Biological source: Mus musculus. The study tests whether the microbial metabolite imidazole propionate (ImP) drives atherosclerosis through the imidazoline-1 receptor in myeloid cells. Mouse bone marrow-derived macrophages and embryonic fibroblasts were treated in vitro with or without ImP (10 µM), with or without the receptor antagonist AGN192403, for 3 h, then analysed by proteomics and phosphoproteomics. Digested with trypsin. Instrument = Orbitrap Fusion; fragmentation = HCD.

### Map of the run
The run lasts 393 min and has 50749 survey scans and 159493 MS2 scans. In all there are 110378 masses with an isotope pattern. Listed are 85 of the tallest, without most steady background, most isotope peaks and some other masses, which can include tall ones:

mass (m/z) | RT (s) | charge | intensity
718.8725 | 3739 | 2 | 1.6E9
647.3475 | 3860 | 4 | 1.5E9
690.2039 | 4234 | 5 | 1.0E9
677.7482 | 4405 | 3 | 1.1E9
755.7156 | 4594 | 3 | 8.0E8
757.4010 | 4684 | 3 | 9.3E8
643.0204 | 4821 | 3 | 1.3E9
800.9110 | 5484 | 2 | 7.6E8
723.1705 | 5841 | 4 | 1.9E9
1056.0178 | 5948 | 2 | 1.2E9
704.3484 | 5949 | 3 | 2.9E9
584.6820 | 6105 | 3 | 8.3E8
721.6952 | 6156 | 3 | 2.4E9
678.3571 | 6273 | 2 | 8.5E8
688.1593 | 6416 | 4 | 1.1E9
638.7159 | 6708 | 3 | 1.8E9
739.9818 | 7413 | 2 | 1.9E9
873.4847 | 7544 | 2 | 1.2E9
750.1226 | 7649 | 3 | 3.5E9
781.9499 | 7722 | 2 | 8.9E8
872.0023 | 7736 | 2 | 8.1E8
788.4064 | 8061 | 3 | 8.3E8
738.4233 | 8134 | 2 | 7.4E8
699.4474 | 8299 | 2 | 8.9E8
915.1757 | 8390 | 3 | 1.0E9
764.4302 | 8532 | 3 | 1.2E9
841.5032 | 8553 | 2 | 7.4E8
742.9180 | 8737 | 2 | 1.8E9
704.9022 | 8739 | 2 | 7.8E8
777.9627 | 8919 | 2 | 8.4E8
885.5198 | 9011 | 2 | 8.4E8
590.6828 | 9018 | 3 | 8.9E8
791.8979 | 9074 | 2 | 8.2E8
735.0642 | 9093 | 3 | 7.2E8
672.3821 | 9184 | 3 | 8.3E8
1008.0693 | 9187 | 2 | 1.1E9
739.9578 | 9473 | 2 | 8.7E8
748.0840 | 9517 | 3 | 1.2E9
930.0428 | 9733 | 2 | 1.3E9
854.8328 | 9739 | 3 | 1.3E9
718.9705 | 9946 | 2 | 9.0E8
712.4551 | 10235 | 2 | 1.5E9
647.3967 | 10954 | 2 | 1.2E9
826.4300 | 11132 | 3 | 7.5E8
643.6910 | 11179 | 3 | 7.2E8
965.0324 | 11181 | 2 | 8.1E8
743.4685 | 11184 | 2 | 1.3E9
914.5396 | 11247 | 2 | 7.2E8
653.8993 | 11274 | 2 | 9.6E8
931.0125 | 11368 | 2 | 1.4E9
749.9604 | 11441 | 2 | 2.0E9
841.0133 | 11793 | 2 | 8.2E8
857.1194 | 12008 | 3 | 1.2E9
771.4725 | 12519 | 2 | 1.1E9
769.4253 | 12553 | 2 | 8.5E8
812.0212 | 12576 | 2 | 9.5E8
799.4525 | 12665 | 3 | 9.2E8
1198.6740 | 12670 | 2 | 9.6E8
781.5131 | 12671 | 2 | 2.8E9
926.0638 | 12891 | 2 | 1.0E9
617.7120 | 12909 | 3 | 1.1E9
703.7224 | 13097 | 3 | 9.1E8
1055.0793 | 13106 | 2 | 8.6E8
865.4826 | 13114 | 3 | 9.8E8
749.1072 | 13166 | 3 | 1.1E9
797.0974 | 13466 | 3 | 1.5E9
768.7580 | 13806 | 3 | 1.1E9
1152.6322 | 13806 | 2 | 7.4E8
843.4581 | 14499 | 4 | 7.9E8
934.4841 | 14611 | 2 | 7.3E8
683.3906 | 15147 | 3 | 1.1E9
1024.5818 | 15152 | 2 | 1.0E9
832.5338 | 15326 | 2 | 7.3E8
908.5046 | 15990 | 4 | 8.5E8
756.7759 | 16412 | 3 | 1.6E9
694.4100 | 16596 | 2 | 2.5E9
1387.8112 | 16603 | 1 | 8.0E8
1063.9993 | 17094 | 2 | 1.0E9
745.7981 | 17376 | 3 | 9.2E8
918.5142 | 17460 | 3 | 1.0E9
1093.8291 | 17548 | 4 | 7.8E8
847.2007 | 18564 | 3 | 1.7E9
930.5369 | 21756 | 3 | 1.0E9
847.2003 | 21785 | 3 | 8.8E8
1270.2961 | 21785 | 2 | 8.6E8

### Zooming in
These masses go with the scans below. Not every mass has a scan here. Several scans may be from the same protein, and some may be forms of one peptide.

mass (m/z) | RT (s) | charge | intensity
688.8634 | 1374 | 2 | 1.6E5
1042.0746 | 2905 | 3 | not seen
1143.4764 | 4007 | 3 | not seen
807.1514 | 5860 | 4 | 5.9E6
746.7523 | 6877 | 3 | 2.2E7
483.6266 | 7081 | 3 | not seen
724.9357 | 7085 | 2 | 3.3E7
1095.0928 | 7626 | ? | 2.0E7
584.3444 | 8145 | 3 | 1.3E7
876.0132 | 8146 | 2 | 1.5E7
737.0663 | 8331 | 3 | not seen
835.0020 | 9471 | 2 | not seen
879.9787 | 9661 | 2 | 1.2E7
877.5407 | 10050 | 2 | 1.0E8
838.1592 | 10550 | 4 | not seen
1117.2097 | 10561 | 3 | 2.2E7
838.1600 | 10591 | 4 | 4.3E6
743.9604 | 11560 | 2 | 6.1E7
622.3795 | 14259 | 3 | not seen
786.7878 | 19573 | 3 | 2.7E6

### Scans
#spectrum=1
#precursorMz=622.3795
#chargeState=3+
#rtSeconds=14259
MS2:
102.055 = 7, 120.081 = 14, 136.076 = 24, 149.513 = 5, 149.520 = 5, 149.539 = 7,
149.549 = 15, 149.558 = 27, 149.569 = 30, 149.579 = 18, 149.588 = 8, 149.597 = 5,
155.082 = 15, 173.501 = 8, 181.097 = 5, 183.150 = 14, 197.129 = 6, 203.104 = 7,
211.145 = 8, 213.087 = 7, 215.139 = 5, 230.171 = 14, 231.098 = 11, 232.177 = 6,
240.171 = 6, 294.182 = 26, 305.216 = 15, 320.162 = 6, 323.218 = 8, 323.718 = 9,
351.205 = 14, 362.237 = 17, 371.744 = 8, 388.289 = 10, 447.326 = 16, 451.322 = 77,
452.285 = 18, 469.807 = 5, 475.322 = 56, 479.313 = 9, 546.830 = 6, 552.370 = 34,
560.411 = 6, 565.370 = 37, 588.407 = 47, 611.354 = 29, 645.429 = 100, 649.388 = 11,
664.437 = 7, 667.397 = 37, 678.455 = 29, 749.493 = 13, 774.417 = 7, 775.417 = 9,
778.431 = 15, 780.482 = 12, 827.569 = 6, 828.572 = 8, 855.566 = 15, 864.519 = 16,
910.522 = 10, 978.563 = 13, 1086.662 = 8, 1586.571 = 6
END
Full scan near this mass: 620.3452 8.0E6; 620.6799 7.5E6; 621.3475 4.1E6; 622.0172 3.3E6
Candidates, best first:
#1 [+304.2071]-GLIGPLTELDTK[+304.2071] | almost certain, 99%
From: Transcriptional adapter 3 (Tada3, Q8R0L9)
Annotation:
mz,ion
451.32,y(1) +K[+304.2071]
552.37,y(2) +T
667.40,y(3) +D
780.48,y(4) +L
362.24,b(1) +[+304.2071]-G
475.32,b(2) +L
588.41,b(3) +I
645.43,b(4) +G
855.57,b(6) +PL
649.39,y(3)-H2O
447.33,a(2)
560.41,a(3)
827.57,a(6)
155.08,int(GP)
183.15,int(PL-CO)
197.13,int(LT-H2O)
203.10,int(TE-CO)
211.15,int(PL)
213.09,int(TE-H2O)
215.14,int(LT)
231.10,int(TE)
102.06,imm E
305.22,tag ion
Further peaks fit a co-eluting peptide: [+304.2071]-FLLADNLYC[+57.0215]K[+304.2071] [z=3] - b(2) 565.37, y(2) 611.35, b(3) 678.46, b(4) 749.49, y(3) 774.42, b(5) 864.52, b(6) 978.56

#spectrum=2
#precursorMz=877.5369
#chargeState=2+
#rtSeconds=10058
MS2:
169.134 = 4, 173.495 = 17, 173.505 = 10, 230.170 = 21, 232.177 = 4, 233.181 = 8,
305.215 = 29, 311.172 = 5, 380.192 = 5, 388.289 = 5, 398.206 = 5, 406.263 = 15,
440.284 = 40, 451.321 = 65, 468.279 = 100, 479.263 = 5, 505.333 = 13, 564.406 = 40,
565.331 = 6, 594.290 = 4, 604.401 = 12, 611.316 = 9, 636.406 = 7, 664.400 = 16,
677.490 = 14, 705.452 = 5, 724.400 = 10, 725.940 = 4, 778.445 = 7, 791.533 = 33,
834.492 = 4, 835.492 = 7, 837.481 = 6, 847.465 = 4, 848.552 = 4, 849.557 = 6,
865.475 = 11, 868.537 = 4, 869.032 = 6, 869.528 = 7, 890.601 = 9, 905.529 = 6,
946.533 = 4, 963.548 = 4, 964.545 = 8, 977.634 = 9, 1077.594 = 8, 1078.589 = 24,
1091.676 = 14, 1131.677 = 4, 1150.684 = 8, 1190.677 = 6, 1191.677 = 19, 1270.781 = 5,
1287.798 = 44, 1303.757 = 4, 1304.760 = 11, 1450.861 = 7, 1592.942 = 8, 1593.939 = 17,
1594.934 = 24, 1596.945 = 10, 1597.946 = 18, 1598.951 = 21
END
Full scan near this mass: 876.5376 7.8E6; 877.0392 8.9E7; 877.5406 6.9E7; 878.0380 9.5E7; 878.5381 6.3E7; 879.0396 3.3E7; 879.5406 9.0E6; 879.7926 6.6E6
Candidates, best first:
#1 [+304.2071]-TVVTEAGNLLK[+304.2071] isolated at M+1 | less likely, 35%
#2 [+304.2071]-TVVTEAGN[+0.9840]LLK[+304.2071] | less likely, 20%
Either deamidation, or the instrument picked a heavier isotope.
From: Prosaposin (Psap, Q61207), if the peptide is right
Annotation for the leading candidate:
mz,ion
451.32,y(1) +K[+304.2071]
564.41,y(2) +L
677.49,y(3) +L
791.53,y(4) +N
848.55,y(5) +G
406.26,b(1) +[+304.2071]-T
505.33,b(2) +V
604.40,b(3) +V
705.45,b(4) +T
834.49,b(5) +E
905.53,b(6) +A
1131.68,y(8)-H2O
868.54,parent-NH3^2+
305.22,tag ion
835.49,b(5) isotope
849.56,y(5) isotope
869.03,parent-NH3^2+ isotope
869.53,parent-NH3^2+ 2nd isotope

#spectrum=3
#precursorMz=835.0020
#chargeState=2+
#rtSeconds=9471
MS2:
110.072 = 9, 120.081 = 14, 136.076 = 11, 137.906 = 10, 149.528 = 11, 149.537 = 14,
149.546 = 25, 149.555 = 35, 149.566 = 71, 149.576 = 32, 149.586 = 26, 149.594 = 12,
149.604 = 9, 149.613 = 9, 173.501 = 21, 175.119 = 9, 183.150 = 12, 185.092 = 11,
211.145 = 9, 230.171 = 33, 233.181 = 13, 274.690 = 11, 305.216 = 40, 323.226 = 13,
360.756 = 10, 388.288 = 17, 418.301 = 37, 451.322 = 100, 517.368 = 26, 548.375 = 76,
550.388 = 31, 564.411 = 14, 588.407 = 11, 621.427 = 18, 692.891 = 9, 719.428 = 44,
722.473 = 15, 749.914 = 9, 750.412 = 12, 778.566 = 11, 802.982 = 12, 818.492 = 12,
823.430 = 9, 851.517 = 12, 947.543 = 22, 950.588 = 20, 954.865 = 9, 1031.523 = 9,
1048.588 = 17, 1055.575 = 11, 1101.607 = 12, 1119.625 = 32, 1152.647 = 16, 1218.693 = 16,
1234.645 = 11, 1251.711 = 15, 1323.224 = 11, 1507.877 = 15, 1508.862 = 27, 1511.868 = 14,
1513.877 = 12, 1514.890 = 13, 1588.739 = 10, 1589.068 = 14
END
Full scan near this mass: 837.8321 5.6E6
Candidates, best first:
#1 [+304.2071]-LVSDVQ[+0.9840]TAVK[+304.2071] | almost certain, 99%
From: Prosaposin (Psap, Q61207)
Annotation:
mz,ion
451.32,y(1) +K[+304.2071]
550.39,y(2) +V
621.43,y(3) +A
722.47,y(4) +T
851.52,y(5) +Q[+0.9840]
950.59,y(6) +V
1152.65,y(8) +SD
1251.71,y(9) +V
418.30,b(1) +[+304.2071]-L
517.37,b(2) +V
719.43,b(4) +SD
818.49,b(5) +V
947.54,b(6) +Q[+0.9840]
1048.59,b(7) +T
1119.63,b(8) +A
1218.69,b(9) +V
1101.61,b(8)-H2O
305.22,tag ion

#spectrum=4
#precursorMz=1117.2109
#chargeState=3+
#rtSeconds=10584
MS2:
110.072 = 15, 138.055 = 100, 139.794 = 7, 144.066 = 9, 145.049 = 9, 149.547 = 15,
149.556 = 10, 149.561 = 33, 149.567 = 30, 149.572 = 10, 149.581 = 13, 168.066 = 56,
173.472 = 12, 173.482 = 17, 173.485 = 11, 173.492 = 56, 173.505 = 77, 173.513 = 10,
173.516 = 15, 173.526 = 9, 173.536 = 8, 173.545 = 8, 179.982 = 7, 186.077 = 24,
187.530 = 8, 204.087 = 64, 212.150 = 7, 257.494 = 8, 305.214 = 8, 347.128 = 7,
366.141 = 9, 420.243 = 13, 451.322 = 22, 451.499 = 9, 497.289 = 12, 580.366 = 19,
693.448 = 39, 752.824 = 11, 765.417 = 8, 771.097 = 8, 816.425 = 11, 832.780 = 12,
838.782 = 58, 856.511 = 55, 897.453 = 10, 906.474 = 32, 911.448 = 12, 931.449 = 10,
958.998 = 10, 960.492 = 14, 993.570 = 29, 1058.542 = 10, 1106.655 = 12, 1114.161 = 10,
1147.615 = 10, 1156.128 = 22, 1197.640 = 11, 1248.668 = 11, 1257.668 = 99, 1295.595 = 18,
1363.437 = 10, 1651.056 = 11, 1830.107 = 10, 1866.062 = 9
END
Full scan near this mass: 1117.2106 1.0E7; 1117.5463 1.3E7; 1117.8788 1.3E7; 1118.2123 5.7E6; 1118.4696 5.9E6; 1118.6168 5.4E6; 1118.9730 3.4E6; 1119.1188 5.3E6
Candidates, best first:
#1 [+304.2071]-DNATQEEILHYLEK[+304.2071] plus an N-glycan near 1038 Da; its composition is open | highly likely, 90%
From: Prosaposin (Psap, Q61207)
Annotation:
mz,ion
451.32,y(1) +K[+304.2071]
580.37,y(2) +E
693.45,y(3) +L
856.51,y(4) +Y
993.57,y(5) +H
497.29,y(5)^2+
1106.66,y(6) +L
420.24,b(1) +[+304.2071]-D
816.43,b(5)-H2O
138.06,oxonium HexNAc fragment
144.07,oxonium HexNAc fragment
168.07,oxonium HexNAc-2H2O
186.08,oxonium HexNAc-H2O
204.09,oxonium HexNAc
366.14,oxonium HexHexNAc
838.78,Y1^3+
906.47,Y2^3+
960.49,Y3^3+
1156.13,Y0^2+
1257.67,Y1^2+
110.07,imm H
305.21,tag ion

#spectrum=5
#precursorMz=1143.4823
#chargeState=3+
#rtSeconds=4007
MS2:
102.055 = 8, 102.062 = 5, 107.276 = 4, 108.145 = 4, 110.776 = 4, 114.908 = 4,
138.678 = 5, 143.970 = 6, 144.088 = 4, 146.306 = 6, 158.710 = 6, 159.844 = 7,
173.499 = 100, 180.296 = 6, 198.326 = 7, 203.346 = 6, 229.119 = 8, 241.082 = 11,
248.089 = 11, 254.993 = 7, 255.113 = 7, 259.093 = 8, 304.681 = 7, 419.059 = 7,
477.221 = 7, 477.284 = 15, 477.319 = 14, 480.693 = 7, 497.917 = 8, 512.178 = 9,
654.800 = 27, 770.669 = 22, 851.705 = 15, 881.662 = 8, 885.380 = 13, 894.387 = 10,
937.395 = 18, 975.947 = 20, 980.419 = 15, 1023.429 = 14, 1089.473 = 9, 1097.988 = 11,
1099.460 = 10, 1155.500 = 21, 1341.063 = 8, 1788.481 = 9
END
Candidates, best first:
#1 [+304.2071]-SREEEEEDEERLDEDDQNEEEEIDN | highly likely, 90%
From: DNA polymerase epsilon subunit 3 (Pole3, A0A0R4J091)
Annotation:
mz,ion
248.09,y(2) +DN
654.80,b(8)^2+
975.95,b(13)^2+
1097.99,b(15)^2+ +ED
1155.50,b(16)^2+ +D
1341.06,b(19)^2+ +QNE
1089.47,b(15)-NH3^2+
102.06,imm E

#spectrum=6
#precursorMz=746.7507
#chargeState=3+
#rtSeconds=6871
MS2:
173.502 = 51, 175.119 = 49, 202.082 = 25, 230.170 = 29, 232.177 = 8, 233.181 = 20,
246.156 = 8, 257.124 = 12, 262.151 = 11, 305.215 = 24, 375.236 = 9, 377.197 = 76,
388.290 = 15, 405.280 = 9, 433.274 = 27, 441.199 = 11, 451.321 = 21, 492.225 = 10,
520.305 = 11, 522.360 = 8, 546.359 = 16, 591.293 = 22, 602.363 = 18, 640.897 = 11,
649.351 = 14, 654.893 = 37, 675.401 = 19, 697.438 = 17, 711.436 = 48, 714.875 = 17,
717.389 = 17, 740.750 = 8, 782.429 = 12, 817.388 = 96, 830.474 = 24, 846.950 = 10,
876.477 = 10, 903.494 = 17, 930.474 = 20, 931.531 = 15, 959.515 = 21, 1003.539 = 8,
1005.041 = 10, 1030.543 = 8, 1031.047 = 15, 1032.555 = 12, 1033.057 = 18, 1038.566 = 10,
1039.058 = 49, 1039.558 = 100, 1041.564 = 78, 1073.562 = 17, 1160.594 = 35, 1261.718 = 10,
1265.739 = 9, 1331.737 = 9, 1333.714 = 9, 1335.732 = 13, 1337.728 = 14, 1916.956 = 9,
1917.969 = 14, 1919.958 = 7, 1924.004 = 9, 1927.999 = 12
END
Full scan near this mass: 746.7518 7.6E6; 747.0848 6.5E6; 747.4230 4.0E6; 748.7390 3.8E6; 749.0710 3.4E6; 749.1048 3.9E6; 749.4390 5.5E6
Candidates, best first:
#1 [+304.2071]-QLESNK[+304.2071]IPEVDMAR | almost certain, 99%
From: Prosaposin (Psap, Q61207)
Annotation:
mz,ion
175.12,y(1) +R
246.16,y(2) +A
377.20,y(3) +M
492.23,y(4) +D
591.29,y(5) +V
817.39,y(7) +PE
930.47,y(8) +I
782.43,y(11)^2+ +SNK[+304.2071]
846.95,y(12)^2+ +E
903.49,y(13)^2+ +L
433.27,b(1) +[+304.2071]-Q
546.36,b(2) +L
675.40,b(3) +E
876.48,b(5) +SN
654.89,b(6)^2+ +K[+304.2071]
711.44,b(7)^2+ +I
931.53,b(11)^2+
405.28,a(1)
740.75,parent-H2O^3+
441.20,int(PEVD)
305.22,tag ion

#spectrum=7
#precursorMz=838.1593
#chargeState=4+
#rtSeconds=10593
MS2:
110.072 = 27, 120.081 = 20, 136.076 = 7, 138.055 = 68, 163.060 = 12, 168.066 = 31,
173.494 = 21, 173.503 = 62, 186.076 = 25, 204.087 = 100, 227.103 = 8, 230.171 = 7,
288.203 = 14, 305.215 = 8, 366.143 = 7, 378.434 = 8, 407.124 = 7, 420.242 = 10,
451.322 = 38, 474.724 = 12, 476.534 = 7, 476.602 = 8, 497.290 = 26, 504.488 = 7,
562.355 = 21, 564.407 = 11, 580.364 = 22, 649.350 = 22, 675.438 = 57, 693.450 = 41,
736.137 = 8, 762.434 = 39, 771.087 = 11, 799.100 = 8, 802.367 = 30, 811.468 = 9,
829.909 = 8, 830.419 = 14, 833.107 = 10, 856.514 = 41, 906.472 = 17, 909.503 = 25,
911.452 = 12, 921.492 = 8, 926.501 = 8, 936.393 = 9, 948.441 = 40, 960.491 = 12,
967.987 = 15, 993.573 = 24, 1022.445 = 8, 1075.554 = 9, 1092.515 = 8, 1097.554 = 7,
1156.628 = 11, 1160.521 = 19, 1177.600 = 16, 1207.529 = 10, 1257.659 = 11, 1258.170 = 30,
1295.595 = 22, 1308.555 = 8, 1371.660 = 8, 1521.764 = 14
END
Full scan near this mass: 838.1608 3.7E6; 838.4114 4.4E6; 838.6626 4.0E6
Candidates, best first:
#1 [+304.2071]-DNATQEEILHYLEK[+304.2071], glycosylated (about 1038 Da of glycan, composition uncertain) | highly likely, 90%
From: Prosaposin (Psap, Q61207)
Annotation:
mz,ion
451.32,y(1) +K[+304.2071]
580.36,y(2) +E
693.45,y(3) +L
856.51,y(4) +Y
993.57,y(5) +H
497.29,y(5)^2+
420.24,b(1) +[+304.2071]-D
1092.52,b(7)
562.36,y(2)-H2O
675.44,y(3)-H2O
138.06,oxonium HexNAc fragment
168.07,oxonium HexNAc-2H2O
186.08,oxonium HexNAc-H2O
204.09,oxonium HexNAc
366.14,oxonium HexHexNAc
771.09,Y0^3+
906.47,Y2^3+
960.49,Y3^3+
1257.66,Y1^2+
110.07,imm H
136.08,imm Y
305.22,tag ion
1258.17,Y1^2+ isotope

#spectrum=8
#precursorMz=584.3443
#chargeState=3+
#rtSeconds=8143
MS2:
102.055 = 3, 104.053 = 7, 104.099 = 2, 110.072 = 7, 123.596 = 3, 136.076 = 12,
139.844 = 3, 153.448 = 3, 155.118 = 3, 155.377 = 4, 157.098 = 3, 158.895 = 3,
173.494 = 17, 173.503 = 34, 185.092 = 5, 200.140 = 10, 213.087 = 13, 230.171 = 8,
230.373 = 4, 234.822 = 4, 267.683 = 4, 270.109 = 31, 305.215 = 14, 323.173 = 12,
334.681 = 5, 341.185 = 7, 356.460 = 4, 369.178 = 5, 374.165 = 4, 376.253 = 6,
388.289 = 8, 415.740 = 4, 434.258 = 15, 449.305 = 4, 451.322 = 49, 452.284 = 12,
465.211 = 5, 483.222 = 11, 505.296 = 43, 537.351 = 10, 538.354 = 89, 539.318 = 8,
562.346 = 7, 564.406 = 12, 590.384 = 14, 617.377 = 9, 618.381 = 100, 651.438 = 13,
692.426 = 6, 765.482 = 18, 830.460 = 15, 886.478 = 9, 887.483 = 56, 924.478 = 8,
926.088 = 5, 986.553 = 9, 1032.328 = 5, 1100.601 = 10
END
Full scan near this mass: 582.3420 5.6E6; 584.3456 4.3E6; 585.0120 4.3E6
Candidates, best first:
#1 [+304.2071]-EALPDGVNISK[+304.2071] | almost certain, 99%
From: DNA polymerase epsilon subunit 3 (Pole3, A0A0R4J091)
Annotation:
mz,ion
451.32,y(1) +K[+304.2071]
538.35,y(2) +S
651.44,y(3) +I
765.48,y(4) +N
434.26,b(1) +[+304.2071]-E
505.30,b(2) +A
618.38,b(3) +L
830.46,b(5) +PD
887.48,b(6) +G
986.55,b(7) +V
1100.60,b(8) +N
452.28,y(6)-H2O^2+
590.38,a(3)
157.10,int(GV)
185.09,int(PD-CO)
213.09,int(PD)
270.11,int(PDG)
369.18,int(PDGV)
483.22,int(PDGVN)
102.06,imm E
305.22,tag ion

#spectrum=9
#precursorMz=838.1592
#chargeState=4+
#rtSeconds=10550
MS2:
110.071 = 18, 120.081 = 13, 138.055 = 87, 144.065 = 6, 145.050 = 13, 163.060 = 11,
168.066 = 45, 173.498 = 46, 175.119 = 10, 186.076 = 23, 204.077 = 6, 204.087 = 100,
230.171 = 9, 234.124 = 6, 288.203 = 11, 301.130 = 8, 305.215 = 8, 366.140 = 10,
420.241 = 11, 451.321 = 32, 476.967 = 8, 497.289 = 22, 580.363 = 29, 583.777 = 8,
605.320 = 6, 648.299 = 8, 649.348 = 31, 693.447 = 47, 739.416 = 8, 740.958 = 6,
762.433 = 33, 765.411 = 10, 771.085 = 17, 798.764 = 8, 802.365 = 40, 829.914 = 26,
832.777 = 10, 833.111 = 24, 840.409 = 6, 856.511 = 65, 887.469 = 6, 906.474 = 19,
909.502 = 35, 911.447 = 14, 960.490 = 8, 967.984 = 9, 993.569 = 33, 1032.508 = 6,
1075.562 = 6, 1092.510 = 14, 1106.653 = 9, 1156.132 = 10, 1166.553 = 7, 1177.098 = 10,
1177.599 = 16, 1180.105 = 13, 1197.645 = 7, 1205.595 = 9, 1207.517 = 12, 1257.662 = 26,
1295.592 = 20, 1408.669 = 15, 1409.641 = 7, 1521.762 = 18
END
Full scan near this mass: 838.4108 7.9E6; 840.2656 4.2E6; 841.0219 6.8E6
Candidates, best first:
#1 [+304.2071]-DN[+1038.3751]ATQEEILHYLEK[+304.2071] | highly likely, 90%
From: Prosaposin (Psap, Q61207)
Annotation:
mz,ion
451.32,y(1) +K[+304.2071]
580.36,y(2) +E
693.45,y(3) +L
856.51,y(4) +Y
993.57,y(5) +H
497.29,y(5)^2+
1106.65,y(6) +L
739.42,y(9)^2+ +EEI
420.24,b(1) +[+304.2071]-D
605.32,b(3) +NA
1092.51,b(7)
1205.60,b(8) +I
1177.60,a(8)
138.06,oxonium HexNAc fragment
144.07,oxonium HexNAc fragment
168.07,oxonium HexNAc-2H2O
186.08,oxonium HexNAc-H2O
204.09,oxonium HexNAc
366.14,oxonium HexHexNAc
771.09,Y0^3+
887.47,Y1+Fuc^3+
906.47,Y2^3+
960.49,Y3^3+
1156.13,Y0^2+
1257.66,Y1^2+
301.13,int(HY)
110.07,imm H
305.22,tag ion

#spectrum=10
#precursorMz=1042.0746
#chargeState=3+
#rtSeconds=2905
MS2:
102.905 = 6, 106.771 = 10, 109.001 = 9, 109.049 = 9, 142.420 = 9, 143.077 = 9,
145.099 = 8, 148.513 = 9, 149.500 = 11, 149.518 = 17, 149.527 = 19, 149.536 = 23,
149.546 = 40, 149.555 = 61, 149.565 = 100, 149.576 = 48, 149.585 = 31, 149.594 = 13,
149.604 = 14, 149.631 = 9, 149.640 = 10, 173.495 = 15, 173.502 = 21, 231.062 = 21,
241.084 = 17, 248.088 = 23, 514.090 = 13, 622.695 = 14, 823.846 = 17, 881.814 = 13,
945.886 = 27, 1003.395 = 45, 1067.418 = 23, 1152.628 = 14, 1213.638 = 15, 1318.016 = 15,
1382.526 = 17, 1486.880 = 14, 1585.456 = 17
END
Against scan 5, the neutral mass is about 304.22 Da lighter. The peaks in common include that scan's y(2). Moved by the same mass, divided by the ion's charge: that scan's b(13)^2+ to 823.85, b(15)^2+ to 945.89, b(16)^2+ to 1003.40.
Candidates, best first:
#1 SREEEEEDEERLDEDDQNEEEEIDN | highly likely, 90%
From: DNA polymerase epsilon subunit 3 (Pole3, A0A0R4J091)
Annotation:
mz,ion
248.09,y(2) +DN
823.85,b(13)^2+
945.89,b(15)^2+ +ED
1003.40,b(16)^2+ +D
1067.42,b(17)^2+ +Q
1318.02,b(21)^2+
1382.53,b(22)^2+ +E
231.06,y(2)-NH3

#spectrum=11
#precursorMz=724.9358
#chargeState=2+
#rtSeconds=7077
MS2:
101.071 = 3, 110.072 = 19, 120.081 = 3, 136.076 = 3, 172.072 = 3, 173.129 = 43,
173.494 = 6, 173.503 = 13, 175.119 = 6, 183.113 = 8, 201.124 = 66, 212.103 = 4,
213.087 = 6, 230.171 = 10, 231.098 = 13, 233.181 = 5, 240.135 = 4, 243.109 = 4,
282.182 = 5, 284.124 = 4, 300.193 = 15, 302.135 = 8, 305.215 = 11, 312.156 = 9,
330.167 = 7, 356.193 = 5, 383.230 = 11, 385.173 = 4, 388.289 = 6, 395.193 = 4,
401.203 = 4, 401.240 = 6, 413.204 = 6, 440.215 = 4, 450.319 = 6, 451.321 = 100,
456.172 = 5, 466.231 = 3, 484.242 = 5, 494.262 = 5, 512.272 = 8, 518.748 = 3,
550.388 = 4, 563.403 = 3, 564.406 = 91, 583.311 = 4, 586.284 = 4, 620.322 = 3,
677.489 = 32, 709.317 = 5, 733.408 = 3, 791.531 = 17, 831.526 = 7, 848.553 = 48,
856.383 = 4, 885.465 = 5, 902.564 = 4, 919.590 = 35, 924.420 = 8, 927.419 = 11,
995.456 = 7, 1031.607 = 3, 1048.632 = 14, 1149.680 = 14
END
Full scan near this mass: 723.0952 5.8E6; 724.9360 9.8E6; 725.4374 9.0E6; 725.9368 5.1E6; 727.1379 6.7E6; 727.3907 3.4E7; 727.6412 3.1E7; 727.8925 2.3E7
Candidates, best first:
#1 TVVTEAGNLLK[+304.2071] | almost certain, 99%
From: Prosaposin (Psap, Q61207)
Annotation:
mz,ion
451.32,y(1) +K[+304.2071]
564.41,y(2) +L
677.49,y(3) +L
791.53,y(4) +N
848.55,y(5) +G
919.59,y(6) +A
1048.63,y(7) +E
1149.68,y(8) +T
201.12,b(2) +TV
300.19,b(3) +V
401.24,b(4) +T
885.47,b(9)
831.53,y(5)-NH3
902.56,y(6)-NH3
1031.61,y(7)-NH3
183.11,b(2)-H2O
282.18,b(3)-H2O
383.23,b(4)-H2O
512.27,b(5)-H2O
583.31,b(6)-H2O
173.13,a(2)
172.07,int(GN)
213.09,int(TE-H2O)
231.10,int(TE)
243.11,int(AGN)
284.12,int(TEA-H2O)
302.14,int(TEA)
312.16,int(VTE-H2O)
330.17,int(VTE)
356.19,int(AGNL)
401.20,int(VTEA)
305.22,tag ion

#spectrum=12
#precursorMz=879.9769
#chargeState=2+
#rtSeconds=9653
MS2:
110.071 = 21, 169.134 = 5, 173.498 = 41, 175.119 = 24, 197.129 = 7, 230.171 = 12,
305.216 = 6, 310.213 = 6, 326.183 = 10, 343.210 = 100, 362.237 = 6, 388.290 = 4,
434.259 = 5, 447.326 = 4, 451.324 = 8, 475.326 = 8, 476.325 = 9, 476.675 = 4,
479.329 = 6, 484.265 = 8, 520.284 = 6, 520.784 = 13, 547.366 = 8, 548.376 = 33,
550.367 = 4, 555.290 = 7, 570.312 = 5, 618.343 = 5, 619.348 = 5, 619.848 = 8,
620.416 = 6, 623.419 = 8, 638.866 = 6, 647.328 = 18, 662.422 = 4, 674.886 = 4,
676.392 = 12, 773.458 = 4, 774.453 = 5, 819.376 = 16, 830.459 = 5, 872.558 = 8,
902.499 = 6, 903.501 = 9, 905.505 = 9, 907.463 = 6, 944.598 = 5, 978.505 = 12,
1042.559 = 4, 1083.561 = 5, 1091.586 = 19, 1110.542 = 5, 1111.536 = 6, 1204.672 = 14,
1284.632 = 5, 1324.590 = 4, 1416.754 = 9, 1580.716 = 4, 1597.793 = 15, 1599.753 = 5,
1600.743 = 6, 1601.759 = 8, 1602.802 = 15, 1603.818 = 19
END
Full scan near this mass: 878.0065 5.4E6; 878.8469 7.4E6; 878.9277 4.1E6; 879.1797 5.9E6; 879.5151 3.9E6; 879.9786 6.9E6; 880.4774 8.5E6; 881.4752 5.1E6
Candidates, best first:
#1 [+304.2071]-GLSNAC[+57.0215]ALLPDPAR | almost certain, 99%
From: Prosaposin (Psap, Q61207)
Annotation:
mz,ion
175.12,y(1) +R
343.21,y(3) +PA
555.29,y(5) +PD
1083.56,y(10)
1284.63,y(12) +SN
362.24,b(1) +[+304.2071]-G
475.33,b(2) +L
676.39,b(4) +SN
907.46,b(6) +AC[+57.0215]
978.51,b(7) +A
1091.59,b(8) +L
1204.67,b(9) +L
1416.75,b(11) +PD
326.18,y(3)-NH3
447.33,a(2)
305.22,tag ion

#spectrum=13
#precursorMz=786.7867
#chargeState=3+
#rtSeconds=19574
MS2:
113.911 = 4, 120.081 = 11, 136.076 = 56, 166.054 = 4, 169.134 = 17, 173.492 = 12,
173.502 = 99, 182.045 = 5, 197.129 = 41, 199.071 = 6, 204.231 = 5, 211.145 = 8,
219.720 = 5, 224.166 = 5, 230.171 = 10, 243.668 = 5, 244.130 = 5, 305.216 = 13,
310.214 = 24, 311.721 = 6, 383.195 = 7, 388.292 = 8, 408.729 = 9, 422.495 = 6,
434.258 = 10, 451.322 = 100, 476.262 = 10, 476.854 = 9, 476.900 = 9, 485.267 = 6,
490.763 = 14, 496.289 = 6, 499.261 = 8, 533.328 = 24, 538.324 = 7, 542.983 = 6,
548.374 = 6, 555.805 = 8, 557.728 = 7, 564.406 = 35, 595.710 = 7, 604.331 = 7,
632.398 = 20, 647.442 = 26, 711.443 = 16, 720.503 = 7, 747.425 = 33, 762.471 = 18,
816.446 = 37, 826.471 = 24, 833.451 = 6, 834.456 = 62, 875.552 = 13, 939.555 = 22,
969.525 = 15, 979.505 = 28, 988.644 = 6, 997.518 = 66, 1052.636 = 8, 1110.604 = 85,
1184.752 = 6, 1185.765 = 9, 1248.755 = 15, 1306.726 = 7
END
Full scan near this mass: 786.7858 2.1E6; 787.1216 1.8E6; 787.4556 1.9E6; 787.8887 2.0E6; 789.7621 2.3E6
Candidates, best first:
#1 [+304.2071]-EVVDSYLPVILDM[+15.9949]IK[+304.2071] | almost certain, 99%
From: Prosaposin (Psap, Q61207)
Annotation:
mz,ion
451.32,y(1) +K[+304.2071]
564.41,y(2) +I
711.44,y(3) +M[+15.9949]
826.47,y(4) +D
939.56,y(5) +L
1052.64,y(6) +I
1248.76,y(8) +PV
434.26,b(1) +[+304.2071]-E
533.33,b(2) +V
632.40,b(3) +V
747.43,b(4) +D
834.46,b(5) +S
997.52,b(6) +Y
1110.60,b(7) +L
1306.73,b(9) +PV
647.44,y(3)-CH4SO
762.47,y(4)-CH4SO
875.55,y(5)-CH4SO
988.64,y(6)-CH4SO
816.45,b(5)-H2O
979.51,b(6)-H2O
969.53,a(6)
169.13,int(PV-CO)
197.13,int(PV)
211.15,int(LP)
310.21,int(LPV)
538.32,int(PVILD)
136.08,imm Y
305.22,tag ion

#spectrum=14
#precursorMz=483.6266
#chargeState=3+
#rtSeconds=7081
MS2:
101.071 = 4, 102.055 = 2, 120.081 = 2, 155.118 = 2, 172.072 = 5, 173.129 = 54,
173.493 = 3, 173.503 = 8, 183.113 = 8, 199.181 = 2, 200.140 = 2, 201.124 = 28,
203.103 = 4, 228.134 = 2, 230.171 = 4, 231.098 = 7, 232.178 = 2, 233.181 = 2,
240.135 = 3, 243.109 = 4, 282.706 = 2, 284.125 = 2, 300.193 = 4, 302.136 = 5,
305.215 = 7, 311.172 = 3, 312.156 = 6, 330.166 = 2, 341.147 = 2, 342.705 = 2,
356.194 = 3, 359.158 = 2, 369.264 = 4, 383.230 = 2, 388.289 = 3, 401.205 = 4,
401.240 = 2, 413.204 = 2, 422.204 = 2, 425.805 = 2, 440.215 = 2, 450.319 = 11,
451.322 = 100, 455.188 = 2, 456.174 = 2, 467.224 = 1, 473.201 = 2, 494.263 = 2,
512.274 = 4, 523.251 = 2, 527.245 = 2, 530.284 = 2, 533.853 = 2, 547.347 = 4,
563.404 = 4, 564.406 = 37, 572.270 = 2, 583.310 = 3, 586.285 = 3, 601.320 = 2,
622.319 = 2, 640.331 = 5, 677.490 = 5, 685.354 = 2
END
Same neutral mass as scan 11, in a different charge state and at about the same time. The peaks in common include scan 11's b(2), b(3), b(4), y(1), y(2) and y(3).
Candidates, best first:
#1 TVVTEAGNLLK[+304.2071] | almost certain, 99%
From: Prosaposin (Psap, Q61207)
Annotation:
mz,ion
451.32,y(1) +K[+304.2071]
564.41,y(2) +L
282.71,y(2)^2+
677.49,y(3) +L
201.12,b(2) +TV
300.19,b(3) +V
401.24,b(4) +T
530.28,b(5) +E
601.32,b(6) +A
183.11,b(2)-H2O
383.23,b(4)-H2O
512.27,b(5)-H2O
583.31,b(6)-H2O
640.33,b(7)-H2O
173.13,a(2)
172.07,int(GN)
200.14,int(NL-CO)
203.10,int(TE-CO)
228.13,int(NL)
231.10,int(TE)
243.11,int(AGN)
284.13,int(TEA-H2O)
302.14,int(TEA)
312.16,int(VTE-H2O)
330.17,int(VTE)
356.19,int(AGNL)
359.16,int(TEAG)
401.21,int(VTEA)
102.06,imm E
305.22,tag ion

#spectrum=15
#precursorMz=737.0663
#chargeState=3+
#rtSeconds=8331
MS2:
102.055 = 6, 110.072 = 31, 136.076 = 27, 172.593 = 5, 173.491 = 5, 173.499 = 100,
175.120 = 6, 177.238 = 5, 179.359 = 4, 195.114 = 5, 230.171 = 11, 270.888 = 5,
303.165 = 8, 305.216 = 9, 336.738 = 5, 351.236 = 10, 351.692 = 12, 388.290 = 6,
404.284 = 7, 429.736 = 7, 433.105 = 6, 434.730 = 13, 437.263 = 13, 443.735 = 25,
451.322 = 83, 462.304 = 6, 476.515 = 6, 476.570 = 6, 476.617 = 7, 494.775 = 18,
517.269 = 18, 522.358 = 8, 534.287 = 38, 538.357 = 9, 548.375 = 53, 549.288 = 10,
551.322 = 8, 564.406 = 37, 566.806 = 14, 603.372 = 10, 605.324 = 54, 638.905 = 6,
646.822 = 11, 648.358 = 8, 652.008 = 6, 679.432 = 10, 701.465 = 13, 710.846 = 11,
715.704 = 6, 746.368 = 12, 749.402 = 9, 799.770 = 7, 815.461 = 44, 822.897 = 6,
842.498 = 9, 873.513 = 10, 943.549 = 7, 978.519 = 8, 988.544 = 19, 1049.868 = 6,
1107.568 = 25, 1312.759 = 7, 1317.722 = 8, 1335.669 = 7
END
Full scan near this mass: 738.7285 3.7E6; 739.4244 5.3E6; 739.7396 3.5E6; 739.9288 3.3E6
Candidates, best first:
#1 [+304.2071]-EDVTHFVC[+57.0215]QAAVPK[+304.2071] | almost certain, 99%
From: AP-1 complex subunit gamma-like 2 (Ap1g2, O88512)
Annotation:
mz,ion
451.32,y(1) +K[+304.2071]
548.38,y(2) +P
549.29,b(2) +[+304.2071]-ED
648.36,b(3) +V
749.40,b(4) +T
443.74,b(5)^2+ +H
517.27,b(6)^2+ +F
566.81,b(7)^2+ +V
646.82,b(8)^2+ +C[+57.0215]
710.85,b(9)^2+ +Q
746.37,b(10)^2+ +A
701.47,y(4)-NH3
351.24,y(4)-NH3^2+
434.73,b(5)-H2O^2+
822.90,b(12)-NH3^2+
102.06,imm E
110.07,imm H
305.22,tag ion

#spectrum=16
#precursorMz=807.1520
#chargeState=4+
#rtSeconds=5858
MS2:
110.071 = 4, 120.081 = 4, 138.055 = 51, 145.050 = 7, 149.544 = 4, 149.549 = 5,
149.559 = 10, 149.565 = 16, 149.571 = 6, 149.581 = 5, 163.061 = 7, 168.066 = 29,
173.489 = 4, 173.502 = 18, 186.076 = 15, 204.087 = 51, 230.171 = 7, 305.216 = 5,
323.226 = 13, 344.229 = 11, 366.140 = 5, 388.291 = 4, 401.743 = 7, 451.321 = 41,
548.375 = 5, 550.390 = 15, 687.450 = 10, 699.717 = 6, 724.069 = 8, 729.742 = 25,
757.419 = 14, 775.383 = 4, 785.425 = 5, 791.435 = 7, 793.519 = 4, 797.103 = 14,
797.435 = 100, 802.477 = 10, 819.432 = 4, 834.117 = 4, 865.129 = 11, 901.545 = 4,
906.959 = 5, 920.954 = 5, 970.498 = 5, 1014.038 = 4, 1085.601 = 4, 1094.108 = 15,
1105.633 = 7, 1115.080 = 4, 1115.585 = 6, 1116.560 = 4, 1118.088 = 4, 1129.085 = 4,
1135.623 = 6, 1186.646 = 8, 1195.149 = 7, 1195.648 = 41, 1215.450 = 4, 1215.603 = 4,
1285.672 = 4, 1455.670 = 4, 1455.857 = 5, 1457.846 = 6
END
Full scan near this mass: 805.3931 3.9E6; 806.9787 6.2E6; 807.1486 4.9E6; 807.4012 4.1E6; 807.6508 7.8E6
Candidates, best first:
#1 [+304.2071]-TNSSFIQGFVDHVK[+304.2071] plus an N-glycan near 1038 Da; its composition is open | highly likely, 90%
From: Prosaposin (Psap, Q61207)
Annotation:
mz,ion
451.32,y(1) +K[+304.2071]
550.39,y(2) +V
687.45,y(3) +H
344.23,y(3)^2+
802.48,y(4) +D
401.74,y(4)^2+
901.55,y(5) +V
1105.63,y(7) +GF
138.06,oxonium HexNAc fragment
168.07,oxonium HexNAc-2H2O
186.08,oxonium HexNAc-H2O
204.09,oxonium HexNAc
366.14,oxonium HexHexNAc
729.74,Y0^3+
797.44,Y1^3+
865.13,Y2^3+
1094.11,Y0^2+
1195.65,Y1^2+
110.07,imm H
120.08,imm F
305.22,tag ion

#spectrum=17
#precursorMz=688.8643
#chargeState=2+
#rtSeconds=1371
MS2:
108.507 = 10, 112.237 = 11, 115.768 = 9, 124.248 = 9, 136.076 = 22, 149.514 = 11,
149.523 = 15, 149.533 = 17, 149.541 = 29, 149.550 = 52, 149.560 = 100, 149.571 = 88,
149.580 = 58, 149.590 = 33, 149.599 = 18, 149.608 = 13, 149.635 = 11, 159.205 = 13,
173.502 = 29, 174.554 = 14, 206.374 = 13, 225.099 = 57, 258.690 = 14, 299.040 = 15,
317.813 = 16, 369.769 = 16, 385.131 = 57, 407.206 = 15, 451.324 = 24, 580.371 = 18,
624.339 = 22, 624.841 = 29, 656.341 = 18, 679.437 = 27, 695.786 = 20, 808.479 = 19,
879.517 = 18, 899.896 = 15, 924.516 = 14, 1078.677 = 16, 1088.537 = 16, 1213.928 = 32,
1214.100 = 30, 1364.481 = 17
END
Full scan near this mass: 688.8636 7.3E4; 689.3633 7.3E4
Candidates, best first:
#1 [+42.0106]-C[+57.0215]PPTIWEK[+304.2071] | about even, 40%
From: PR domain zinc finger protein 15 (Prdm15, E9Q8T2), if the peptide is right
Annotation:
mz,ion
451.32,y(1) +K[+304.2071]
580.37,y(2) +E
879.52,y(4) +IW

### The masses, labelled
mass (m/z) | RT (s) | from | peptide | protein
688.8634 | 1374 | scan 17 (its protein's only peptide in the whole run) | [+42.0106]-C[+57.0215]PPTIWEK[+304.2071] (only a guess) | Prdm15, if the peptide is right (rests on one peptide)
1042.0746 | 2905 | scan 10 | SREEEEEDEERLDEDDQNEEEEIDN | Pole3
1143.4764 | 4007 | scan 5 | [+304.2071]-SREEEEEDEERLDEDDQNEEEEIDN | Pole3
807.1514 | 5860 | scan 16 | [+304.2071]-TNSSFIQGFVDHVK[+304.2071] carrying about 1038 Da of N-glycan of unsettled composition | Psap
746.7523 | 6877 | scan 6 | [+304.2071]-QLESNK[+304.2071]IPEVDMAR | Psap
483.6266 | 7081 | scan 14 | TVVTEAGNLLK[+304.2071] | Psap
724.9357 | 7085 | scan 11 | TVVTEAGNLLK[+304.2071] | Psap
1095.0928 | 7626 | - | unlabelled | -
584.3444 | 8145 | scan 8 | [+304.2071]-EALPDGVNISK[+304.2071] | Pole3
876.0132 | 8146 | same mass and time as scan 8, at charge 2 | [+304.2071]-EALPDGVNISK[+304.2071] | Pole3
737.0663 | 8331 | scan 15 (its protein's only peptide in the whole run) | [+304.2071]-EDVTHFVC[+57.0215]QAAVPK[+304.2071] | Ap1g2 (rests on one peptide)
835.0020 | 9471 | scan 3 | [+304.2071]-LVSDVQ[+0.9840]TAVK[+304.2071] | Psap
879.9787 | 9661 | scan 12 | [+304.2071]-GLSNAC[+57.0215]ALLPDPAR | Psap
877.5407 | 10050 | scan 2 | [+304.2071]-TVVTEAGNLLK[+304.2071] isolated at M+1 (only a guess) | Psap, if the peptide is right
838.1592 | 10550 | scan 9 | [+304.2071]-DN[+1038.3751]ATQEEILHYLEK[+304.2071] | Psap
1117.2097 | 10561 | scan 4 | [+304.2071]-DNATQEEILHYLEK[+304.2071] carrying about 1038 Da of N-glycan of unsettled composition | Psap
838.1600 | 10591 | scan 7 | [+304.2071]-DNATQEEILHYLEK[+304.2071] with an N-glycan of about 1038 Da, composition not settled | Psap
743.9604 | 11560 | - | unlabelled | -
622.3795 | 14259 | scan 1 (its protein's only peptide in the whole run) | [+304.2071]-GLIGPLTELDTK[+304.2071] | Tada3 (rests on one peptide)
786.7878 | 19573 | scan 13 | [+304.2071]-EVVDSYLPVILDM[+15.9949]IK[+304.2071] | Psap

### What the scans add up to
- Scans 3, 4, 6, 7, 9, 11, 12, 13, 14 and 16: 7 peptides of Prosaposin (Psap, Q61207). These scans cover residues 68-92, 108-122, 152-165, 203-226 and 343-356 of its 557 residues. Scan 2 may belong here too.
- Scans 5, 8 and 10: 2 peptides of DNA polymerase epsilon subunit 3 (Pole3, A0A0R4J091). These scans cover residues 21-31 and 121-145 of its 145 residues.